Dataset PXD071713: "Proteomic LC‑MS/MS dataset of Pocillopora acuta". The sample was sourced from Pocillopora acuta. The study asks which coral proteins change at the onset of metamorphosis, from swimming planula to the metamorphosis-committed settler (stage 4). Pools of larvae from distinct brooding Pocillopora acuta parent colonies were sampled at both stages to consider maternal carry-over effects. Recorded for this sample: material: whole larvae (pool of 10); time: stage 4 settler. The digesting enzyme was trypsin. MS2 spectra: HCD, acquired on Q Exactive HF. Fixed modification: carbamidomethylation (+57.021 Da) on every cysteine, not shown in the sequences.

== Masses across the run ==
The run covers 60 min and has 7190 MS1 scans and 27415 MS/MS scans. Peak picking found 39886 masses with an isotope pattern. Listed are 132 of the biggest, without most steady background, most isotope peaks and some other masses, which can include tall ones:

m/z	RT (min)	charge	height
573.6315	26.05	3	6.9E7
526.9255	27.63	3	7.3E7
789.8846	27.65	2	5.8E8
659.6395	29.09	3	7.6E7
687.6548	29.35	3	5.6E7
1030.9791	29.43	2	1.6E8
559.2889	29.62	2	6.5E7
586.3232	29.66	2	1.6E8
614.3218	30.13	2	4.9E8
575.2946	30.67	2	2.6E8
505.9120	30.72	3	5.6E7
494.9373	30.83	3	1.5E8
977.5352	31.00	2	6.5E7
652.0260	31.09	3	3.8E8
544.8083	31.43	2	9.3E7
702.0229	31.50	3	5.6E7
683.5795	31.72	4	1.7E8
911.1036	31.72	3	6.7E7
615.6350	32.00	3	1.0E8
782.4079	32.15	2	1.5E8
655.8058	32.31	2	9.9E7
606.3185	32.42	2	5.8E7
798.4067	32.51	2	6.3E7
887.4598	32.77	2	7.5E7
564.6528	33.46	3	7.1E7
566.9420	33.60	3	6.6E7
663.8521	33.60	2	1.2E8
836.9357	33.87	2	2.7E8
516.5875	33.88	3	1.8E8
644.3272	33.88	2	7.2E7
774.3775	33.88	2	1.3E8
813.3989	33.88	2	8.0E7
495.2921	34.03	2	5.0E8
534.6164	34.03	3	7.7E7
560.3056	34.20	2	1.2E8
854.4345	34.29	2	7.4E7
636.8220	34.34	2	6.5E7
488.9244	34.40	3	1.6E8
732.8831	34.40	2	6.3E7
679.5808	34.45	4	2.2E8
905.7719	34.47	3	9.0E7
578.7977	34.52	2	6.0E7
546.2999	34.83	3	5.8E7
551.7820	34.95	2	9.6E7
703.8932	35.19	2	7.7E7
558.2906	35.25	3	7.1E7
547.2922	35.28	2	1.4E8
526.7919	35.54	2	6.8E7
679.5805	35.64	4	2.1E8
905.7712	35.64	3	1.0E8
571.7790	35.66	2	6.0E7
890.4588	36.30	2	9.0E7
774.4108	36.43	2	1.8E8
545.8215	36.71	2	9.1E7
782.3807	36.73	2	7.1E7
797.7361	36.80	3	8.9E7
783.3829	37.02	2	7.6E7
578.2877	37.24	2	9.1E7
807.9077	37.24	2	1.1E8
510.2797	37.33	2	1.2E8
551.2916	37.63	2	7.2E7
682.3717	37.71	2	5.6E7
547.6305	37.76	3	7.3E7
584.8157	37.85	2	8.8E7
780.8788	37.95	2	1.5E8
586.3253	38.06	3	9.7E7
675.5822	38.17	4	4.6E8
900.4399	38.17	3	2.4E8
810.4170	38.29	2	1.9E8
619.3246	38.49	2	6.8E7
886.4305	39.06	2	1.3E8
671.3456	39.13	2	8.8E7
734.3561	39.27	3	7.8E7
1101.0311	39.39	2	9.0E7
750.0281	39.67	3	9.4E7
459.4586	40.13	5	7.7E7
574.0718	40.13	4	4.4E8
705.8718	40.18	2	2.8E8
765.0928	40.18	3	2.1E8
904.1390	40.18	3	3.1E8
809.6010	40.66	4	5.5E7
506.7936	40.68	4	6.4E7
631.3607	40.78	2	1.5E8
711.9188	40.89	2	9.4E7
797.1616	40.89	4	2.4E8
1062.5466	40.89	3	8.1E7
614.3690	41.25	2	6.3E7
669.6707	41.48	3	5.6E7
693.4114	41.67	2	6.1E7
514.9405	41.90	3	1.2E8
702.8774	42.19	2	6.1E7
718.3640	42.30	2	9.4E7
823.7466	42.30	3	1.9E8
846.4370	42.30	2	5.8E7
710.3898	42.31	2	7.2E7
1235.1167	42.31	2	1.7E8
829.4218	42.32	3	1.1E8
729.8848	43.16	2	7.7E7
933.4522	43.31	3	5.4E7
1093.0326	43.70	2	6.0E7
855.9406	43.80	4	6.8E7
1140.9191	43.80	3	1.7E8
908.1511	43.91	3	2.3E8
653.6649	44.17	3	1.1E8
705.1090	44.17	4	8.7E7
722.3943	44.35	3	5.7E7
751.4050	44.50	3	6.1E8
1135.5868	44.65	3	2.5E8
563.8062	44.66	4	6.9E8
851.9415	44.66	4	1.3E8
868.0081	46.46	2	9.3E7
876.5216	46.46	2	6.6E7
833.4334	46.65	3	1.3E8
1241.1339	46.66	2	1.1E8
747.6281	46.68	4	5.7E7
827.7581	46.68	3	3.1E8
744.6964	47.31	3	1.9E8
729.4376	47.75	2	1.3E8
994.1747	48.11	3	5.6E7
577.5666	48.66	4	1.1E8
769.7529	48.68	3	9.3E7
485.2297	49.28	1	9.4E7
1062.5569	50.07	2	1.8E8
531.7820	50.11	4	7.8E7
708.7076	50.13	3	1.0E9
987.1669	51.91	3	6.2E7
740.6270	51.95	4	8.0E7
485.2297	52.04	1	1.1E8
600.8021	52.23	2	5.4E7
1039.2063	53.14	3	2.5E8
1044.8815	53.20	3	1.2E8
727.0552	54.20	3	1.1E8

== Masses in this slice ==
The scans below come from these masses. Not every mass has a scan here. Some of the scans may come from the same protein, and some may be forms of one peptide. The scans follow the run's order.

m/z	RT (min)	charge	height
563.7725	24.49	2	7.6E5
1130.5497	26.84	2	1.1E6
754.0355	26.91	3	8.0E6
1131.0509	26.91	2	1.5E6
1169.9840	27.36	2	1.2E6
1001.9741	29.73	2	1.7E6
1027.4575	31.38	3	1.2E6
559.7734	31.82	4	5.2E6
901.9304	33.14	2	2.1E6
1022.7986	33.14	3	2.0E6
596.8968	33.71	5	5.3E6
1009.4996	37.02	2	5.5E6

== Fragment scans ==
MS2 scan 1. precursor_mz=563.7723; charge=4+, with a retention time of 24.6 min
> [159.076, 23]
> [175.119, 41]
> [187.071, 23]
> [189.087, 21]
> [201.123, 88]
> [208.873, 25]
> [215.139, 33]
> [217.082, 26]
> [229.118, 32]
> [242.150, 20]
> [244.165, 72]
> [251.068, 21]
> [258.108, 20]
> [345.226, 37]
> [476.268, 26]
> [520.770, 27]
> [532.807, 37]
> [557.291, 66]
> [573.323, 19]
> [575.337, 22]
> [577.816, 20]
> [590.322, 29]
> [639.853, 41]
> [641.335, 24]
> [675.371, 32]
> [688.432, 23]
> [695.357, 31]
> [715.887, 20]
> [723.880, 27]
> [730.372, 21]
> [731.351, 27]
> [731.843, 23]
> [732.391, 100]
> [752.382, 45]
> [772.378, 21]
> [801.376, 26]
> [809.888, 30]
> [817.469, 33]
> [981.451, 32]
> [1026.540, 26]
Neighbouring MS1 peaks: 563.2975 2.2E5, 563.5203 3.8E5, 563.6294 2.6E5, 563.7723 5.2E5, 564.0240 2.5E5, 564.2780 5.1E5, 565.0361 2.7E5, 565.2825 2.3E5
Peptide call: AKQNQAMQELQDEM[+15.9949]DSLKK via the M+1 peak
Confidence in the match: 0.45
What each peak is: y5-NH3 = 573.323, b6 = 641.335, y12-H2O++ = 731.351, y12-NH3++ = 731.843, b7 = 772.378, y8 = 981.451

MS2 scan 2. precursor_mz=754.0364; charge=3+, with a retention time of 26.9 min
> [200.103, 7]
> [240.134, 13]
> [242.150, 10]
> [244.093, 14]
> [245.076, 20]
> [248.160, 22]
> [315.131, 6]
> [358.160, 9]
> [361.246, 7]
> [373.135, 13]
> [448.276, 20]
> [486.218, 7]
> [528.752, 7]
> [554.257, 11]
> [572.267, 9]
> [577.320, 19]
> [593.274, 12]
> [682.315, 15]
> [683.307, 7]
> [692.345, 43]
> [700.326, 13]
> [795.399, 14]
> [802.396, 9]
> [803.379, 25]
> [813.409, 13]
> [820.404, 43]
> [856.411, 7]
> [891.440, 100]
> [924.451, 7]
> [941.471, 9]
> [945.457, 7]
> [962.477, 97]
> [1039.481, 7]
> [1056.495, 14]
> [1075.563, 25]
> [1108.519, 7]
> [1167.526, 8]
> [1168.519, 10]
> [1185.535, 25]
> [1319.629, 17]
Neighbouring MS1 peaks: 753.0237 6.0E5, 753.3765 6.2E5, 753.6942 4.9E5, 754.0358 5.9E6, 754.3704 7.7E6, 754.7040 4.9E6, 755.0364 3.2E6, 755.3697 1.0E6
Peptide call: EKNAEQLQDELAAQDESITK
Confidence in the match: 0.99
What each peak is: internal AQ = 200.103, b2-H2O = 240.134, internal QL = 242.150, internal QD = 244.093, internal DE = 245.076, y2 = 248.160, internal NAE = 315.131, internal DEL = 358.160, y3 = 361.246, internal QDE = 373.135, y4 = 448.276, internal LQDE = 486.218, b9++ = 528.752, b5-H2O = 554.257, b5 = 572.267, y5 = 577.320, b10++ = 593.274, b6-H2O = 682.315, y6 = 692.345, b6 = 700.326, b7-H2O = 795.399, y7-H2O = 802.396, y7-NH3 = 803.379, b7 = 813.409, y7 = 820.404, y8 = 891.440, b8 = 941.471, y9-NH3 = 945.457, y9 = 962.477, b9 = 1056.495, y10 = 1075.563, b10-H2O = 1167.526, b10-NH3 = 1168.519, b10 = 1185.535, y12 = 1319.629

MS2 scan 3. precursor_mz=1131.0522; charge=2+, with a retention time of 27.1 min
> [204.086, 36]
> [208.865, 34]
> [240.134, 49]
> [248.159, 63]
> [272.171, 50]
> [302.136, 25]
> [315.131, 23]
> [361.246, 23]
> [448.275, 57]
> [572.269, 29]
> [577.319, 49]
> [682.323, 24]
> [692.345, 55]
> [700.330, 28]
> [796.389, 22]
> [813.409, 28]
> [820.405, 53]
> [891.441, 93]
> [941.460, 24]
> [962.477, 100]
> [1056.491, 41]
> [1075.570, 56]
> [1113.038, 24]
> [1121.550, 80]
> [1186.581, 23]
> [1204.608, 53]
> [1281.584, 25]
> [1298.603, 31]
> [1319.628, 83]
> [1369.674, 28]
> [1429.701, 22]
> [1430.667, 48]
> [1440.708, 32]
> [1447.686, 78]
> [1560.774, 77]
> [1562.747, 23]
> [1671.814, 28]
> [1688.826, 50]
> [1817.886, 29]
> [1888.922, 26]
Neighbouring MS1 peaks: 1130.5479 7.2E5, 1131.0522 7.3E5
Peptide call: EKNAEQLQDELAAQDESITK via the M+1 peak
Confidence in the match: 0.99
What each peak is: b2-H2O = 240.134, y2 = 248.159, internal NAE = 315.131, y3 = 361.246, y4 = 448.275, b5 = 572.269, y5 = 577.319, b6-H2O = 682.323, y6 = 692.345, b6 = 700.330, b7-NH3 = 796.389, b7 = 813.409, y7 = 820.405, y8 = 891.441, b8 = 941.460, y9 = 962.477, b9 = 1056.491, y10 = 1075.570, p-H2O++ = 1121.550, y11-H2O = 1186.581, y11 = 1204.608, b11-NH3 = 1281.584, b11 = 1298.603, y12 = 1319.628, b12 = 1369.674, y13-H2O = 1429.701, y13-NH3 = 1430.667, b13 = 1440.708, y13 = 1447.686, y14 = 1560.774, y15-NH3 = 1671.814, y15 = 1688.826, y16 = 1817.886, y17 = 1888.922

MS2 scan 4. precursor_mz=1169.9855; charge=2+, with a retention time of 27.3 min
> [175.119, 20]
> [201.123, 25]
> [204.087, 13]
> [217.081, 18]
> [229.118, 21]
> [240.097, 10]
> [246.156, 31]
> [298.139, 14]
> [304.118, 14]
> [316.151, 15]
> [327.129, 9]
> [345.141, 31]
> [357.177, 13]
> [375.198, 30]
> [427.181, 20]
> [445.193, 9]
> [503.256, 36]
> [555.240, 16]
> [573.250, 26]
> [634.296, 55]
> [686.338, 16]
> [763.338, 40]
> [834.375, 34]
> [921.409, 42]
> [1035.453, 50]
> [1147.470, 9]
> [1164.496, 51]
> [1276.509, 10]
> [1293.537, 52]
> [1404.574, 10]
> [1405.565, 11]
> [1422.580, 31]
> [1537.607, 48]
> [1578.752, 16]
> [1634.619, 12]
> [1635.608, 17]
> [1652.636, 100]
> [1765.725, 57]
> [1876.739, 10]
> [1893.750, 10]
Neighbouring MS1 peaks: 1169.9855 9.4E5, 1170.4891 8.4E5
Peptide call: DLSEQLDDEEENSAEMQEAR via the M+1 peak
Confidence in the match: 0.99
What each peak is: y1 = 175.119, a2 = 201.123, internal SE = 217.081, b2 = 229.118, y2 = 246.156, b3-H2O = 298.139, b3 = 316.151, internal SEQ-H2O = 327.129, internal SEQ = 345.141, internal QLD = 357.177, y3 = 375.198, b4-H2O = 427.181, b4 = 445.193, y4 = 503.256, b5-H2O = 555.240, b5 = 573.250, y5 = 634.296, b6 = 686.338, y6 = 763.338, y7 = 834.375, y8 = 921.409, y9 = 1035.453, y10-NH3 = 1147.470, y10 = 1164.496, y11-NH3 = 1276.509, y11 = 1293.537, y12-H2O = 1404.574, y12-NH3 = 1405.565, y12 = 1422.580, y13 = 1537.607, y14-H2O = 1634.619, y14-NH3 = 1635.608, y14 = 1652.636, y15 = 1765.725, y16-NH3 = 1876.739

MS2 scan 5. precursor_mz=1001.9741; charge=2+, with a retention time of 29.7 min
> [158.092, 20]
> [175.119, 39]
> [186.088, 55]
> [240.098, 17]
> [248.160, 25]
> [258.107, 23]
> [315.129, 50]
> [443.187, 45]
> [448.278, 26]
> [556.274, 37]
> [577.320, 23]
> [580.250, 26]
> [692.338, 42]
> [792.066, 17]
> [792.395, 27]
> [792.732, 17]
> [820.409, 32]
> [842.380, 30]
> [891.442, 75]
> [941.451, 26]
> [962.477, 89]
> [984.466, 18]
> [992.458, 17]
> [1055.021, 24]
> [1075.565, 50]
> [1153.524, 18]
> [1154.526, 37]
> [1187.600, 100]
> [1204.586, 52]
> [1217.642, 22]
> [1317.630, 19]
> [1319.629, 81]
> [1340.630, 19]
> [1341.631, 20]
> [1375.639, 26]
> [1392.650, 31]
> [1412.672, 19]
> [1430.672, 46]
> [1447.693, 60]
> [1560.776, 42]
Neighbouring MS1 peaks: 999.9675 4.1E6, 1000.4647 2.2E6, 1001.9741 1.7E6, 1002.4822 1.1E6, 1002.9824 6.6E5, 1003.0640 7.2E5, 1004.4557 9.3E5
Compared with scan 2, the neutral mass is about 257.15 Da lighter. Shared peaks include that scan's y4, y5, y6, y7, y8, y9, y10 and y12.
Peptide call: NAEQLQDELAAQDESITK
Confidence in the match: 0.90
What each peak is: a2 = 158.092, b2 = 186.088, internal EQ-H2O = 240.098, y2 = 248.160, internal EQ = 258.107, b3 = 315.129, b4 = 443.187, y4 = 448.278, b5 = 556.274, y5 = 577.320, y6 = 692.338, y7 = 820.409, y8 = 891.442, y9 = 962.477, y10 = 1075.565, y12 = 1319.629, y13-NH3 = 1430.672, y13 = 1447.693, y14 = 1560.776

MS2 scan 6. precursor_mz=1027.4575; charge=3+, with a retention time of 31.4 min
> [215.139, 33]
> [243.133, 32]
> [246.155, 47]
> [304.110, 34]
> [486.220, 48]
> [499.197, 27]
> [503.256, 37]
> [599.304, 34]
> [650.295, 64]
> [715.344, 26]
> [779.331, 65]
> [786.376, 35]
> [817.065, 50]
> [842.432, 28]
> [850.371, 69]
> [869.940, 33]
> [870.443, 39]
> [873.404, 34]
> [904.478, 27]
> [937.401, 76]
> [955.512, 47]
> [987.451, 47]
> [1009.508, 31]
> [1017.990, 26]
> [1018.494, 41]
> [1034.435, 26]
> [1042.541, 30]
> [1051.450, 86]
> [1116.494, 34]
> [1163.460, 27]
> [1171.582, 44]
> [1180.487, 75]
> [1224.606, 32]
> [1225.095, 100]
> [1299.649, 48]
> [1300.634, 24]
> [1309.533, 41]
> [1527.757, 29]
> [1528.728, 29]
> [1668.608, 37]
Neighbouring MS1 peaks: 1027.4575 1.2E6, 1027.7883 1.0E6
Peptide call: LEDQIKDLSEQLDDEEENSAEM[+15.9949]QEAR
Confidence in the match: 0.99
What each peak is: a2 = 215.139, b2 = 243.133, y2 = 246.155, b4 = 486.220, y4 = 503.256, b5 = 599.304, y5 = 650.295, y6 = 779.331, y7-CH4SO = 786.376, b7 = 842.432, y7 = 850.371, y8-CH4SO = 873.404, y8 = 937.401, b8 = 955.512, y9-CH4SO = 987.451, y9-NH3 = 1034.435, b9 = 1042.541, y9 = 1051.450, y10-CH4SO = 1116.494, y10-NH3 = 1163.460, b10 = 1171.582, y10 = 1180.487, b11 = 1299.649, y11 = 1309.533, b13 = 1527.757, y14 = 1668.608

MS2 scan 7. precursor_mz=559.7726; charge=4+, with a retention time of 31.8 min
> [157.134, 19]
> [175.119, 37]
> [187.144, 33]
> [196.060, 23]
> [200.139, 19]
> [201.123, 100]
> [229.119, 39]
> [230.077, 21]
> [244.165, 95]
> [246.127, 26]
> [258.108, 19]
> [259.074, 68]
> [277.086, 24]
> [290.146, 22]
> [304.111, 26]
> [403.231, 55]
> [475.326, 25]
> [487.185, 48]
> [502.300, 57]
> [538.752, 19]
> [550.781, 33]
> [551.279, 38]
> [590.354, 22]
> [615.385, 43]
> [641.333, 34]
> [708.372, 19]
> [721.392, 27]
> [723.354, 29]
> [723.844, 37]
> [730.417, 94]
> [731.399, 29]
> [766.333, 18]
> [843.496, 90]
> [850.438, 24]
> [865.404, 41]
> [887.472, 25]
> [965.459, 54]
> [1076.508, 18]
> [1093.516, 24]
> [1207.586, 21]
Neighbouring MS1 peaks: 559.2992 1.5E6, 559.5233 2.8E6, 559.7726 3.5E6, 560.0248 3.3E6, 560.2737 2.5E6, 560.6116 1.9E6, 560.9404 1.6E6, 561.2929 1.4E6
Peptide call: AKQNQAMQELQDEMDSLKK via the M+1 peak
Confidence in the match: 0.80
Could also be: AKQNQAMQ[+0.9840]ELQDEMDSLKK - 0.05
What each peak is under the best match: b2 = 200.139, y4 = 475.326, y9-NH3++ = 538.752, y5 = 590.354, b6 = 641.333, y6 = 721.392, y12-H2O++ = 723.354, y12-NH3++ = 723.844, y7 = 850.438, y8 = 965.459, y9-NH3 = 1076.508, y9 = 1093.516

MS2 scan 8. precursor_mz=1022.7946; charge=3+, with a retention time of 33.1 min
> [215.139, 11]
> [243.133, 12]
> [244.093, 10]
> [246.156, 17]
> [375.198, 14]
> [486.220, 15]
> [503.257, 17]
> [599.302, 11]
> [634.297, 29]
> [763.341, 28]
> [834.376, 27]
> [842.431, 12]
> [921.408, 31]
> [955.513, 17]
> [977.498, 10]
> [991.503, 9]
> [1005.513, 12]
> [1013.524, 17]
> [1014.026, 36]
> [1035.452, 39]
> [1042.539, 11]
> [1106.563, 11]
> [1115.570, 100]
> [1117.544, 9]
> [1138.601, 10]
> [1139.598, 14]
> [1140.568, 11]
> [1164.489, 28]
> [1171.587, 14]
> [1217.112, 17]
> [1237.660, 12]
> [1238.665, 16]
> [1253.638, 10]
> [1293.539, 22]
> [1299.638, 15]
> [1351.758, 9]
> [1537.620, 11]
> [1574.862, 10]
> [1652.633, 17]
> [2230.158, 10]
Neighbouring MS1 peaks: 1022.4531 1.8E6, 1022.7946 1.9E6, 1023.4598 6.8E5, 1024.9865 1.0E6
Peptide call: LEDQIKDLSEQLDDEEENSAEMQEAR via the M+2 peak
Confidence in the match: 0.99
What each peak is: a2 = 215.139, b2 = 243.133, internal DQ = 244.093, y2 = 246.156, y3 = 375.198, b4 = 486.220, y4 = 503.257, b5 = 599.302, y5 = 634.297, y6 = 763.341, y7 = 834.376, b7 = 842.431, y8 = 921.408, b8 = 955.513, y9 = 1035.452, b9 = 1042.539, y10 = 1164.489, b10 = 1171.587, y11 = 1293.539, b11 = 1299.638, y13 = 1537.620, y14 = 1652.633

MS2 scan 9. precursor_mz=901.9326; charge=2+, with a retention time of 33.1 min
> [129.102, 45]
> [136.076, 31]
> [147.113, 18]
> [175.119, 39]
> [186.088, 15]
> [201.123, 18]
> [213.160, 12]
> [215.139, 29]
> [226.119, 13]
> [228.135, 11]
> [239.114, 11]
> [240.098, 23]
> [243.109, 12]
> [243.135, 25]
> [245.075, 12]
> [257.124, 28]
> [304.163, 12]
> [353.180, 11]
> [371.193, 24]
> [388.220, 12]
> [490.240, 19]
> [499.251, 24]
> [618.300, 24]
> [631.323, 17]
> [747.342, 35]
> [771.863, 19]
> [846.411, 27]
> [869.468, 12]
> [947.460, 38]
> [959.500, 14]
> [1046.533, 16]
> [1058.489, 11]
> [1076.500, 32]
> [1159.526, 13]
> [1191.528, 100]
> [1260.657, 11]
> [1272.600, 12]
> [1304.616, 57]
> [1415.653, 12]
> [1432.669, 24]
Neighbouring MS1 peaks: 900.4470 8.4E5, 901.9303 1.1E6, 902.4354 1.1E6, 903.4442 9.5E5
Peptide call: LEQQIDETVEQWER
Confidence in the match: 0.99
What each peak is: y1 = 175.119, internal TV = 201.123, a2 = 215.139, b2 = 243.135, internal DE = 245.075, internal QQ = 257.124, y2 = 304.163, b3-H2O = 353.180, b3 = 371.193, y3 = 490.240, b4 = 499.251, y4 = 618.300, y5 = 747.342, y12-H2O++ = 771.863, y6 = 846.411, y7 = 947.460, y8-H2O = 1058.489, y8 = 1076.500, y9 = 1191.528, y10 = 1304.616, y11-NH3 = 1415.653, y11 = 1432.669

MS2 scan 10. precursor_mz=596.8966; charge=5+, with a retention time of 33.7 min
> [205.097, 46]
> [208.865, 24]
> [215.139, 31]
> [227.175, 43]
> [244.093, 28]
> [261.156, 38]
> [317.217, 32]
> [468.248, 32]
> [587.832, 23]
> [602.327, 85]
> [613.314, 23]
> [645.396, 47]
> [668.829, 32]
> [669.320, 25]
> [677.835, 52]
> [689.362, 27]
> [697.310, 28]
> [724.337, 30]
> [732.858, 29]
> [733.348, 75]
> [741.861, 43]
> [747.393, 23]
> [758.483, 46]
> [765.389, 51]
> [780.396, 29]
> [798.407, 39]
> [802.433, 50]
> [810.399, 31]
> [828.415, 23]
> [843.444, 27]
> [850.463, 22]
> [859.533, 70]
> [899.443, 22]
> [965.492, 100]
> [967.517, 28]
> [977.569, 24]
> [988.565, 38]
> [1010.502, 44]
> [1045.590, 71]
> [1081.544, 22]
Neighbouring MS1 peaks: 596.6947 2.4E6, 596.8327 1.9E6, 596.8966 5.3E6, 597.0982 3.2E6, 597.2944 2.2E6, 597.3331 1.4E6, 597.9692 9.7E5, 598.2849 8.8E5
Peptide call: ALEEAKQELEDQLQEEEDKVNHLNK via the M+1 peak
Confidence in the match: 0.90
What each peak is: y2 = 261.156, y10++ = 613.314, y11-H2O++ = 668.829, y11-NH3++ = 669.320, y11++ = 677.835, y12-H2O++ = 732.858, y12-NH3++ = 733.348, y12++ = 741.861, y13++ = 798.407, b8 = 899.443, y8 = 967.517

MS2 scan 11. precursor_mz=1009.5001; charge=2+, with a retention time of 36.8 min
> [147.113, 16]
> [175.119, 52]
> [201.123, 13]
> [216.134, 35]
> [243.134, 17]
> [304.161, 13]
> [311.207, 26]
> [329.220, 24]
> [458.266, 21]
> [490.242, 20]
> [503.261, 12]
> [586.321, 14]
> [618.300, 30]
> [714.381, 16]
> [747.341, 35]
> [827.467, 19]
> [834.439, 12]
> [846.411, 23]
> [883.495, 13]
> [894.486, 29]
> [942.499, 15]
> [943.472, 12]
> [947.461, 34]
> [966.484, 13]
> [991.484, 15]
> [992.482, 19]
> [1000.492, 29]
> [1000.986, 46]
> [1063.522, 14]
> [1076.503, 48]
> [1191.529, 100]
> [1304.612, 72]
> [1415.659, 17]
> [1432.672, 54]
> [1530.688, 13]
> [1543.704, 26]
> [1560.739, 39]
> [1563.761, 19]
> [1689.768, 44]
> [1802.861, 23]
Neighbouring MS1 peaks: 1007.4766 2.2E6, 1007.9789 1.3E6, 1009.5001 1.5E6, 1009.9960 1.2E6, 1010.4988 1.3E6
Against scan 9, this peptide measures about 215.13 Da heavier. Recurring here: that scan's y4, y5, y6, y7, y8, y9, y10 and y11. Moved by the same mass: scan 9's b2 to 458.266 (b4 here), b3 to 586.321 (b5 here), b4 to 714.381 (b6 here).
Peptide call: SKLEQQIDETVEQWER
Confidence in the match: 0.90
What each peak is: y1 = 175.119, internal TV = 201.123, b2 = 216.134, internal LE = 243.134, y2 = 304.161, b3-H2O = 311.207, b3 = 329.220, b4 = 458.266, y3 = 490.242, b5 = 586.321, y4 = 618.300, b6 = 714.381, y5 = 747.341, b7 = 827.467, y6 = 846.411, b8 = 942.499, y7 = 947.461, p-H2O++ = 1000.492, p-NH3++ = 1000.986, y8 = 1076.503, y9 = 1191.529, y10 = 1304.612, y11-NH3 = 1415.659, y11 = 1432.672, y12-NH3 = 1543.704, y12 = 1560.739, y13 = 1689.768, y14 = 1802.861

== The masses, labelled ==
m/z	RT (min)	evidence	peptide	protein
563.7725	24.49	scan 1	AKQNQAMQELQDEM[+15.9949]DSLKK via the M+1 peak (only a guess)	Myosin motor domain-containing protein (A0A3M6UH47), if the peptide is right
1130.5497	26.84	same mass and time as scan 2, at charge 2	EKNAEQLQDELAAQDESITK	Myosin motor domain-containing protein (A0A3M6UH47)
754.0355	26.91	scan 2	EKNAEQLQDELAAQDESITK	Myosin motor domain-containing protein (A0A3M6UH47)
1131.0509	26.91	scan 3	EKNAEQLQDELAAQDESITK via the M+1 peak	Myosin motor domain-containing protein (A0A3M6UH47)
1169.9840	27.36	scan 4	DLSEQLDDEEENSAEMQEAR via the M+1 peak	Myosin motor domain-containing protein (A0A3M6UH47)
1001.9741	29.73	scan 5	NAEQLQDELAAQDESITK	Myosin motor domain-containing protein (A0A3M6UH47)
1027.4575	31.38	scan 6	LEDQIKDLSEQLDDEEENSAEM[+15.9949]QEAR	Myosin motor domain-containing protein (A0A3M6UH47)
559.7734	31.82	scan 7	AKQNQAMQELQDEMDSLKK via the M+1 peak (uncertain)	Myosin motor domain-containing protein (A0A3M6UH47)
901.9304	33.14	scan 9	LEQQIDETVEQWER	Myosin motor domain-containing protein (A0A3M6UH47)
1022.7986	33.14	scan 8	LEDQIKDLSEQLDDEEENSAEMQEAR via the M+2 peak	Myosin motor domain-containing protein (A0A3M6UH47)
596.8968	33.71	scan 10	ALEEAKQELEDQLQEEEDKVNHLNK via the M+1 peak	Myosin motor domain-containing protein (A0A3M6UH47)
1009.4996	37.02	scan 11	SKLEQQIDETVEQWER	Myosin motor domain-containing protein (A0A3M6UH47)

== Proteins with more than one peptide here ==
- Scans 2, 3, 4, 5, 6, 7, 8, 9, 10 and 11: 8 peptides of Myosin motor domain-containing protein (pdam_00004233, A0A3M6UH47, Pocillopora damicornis). These scans cover residues 901-926, 958-977, 984-1008, 1011-1026 and 1180-1198 of its 1980 residues. Scan 1 may belong here too.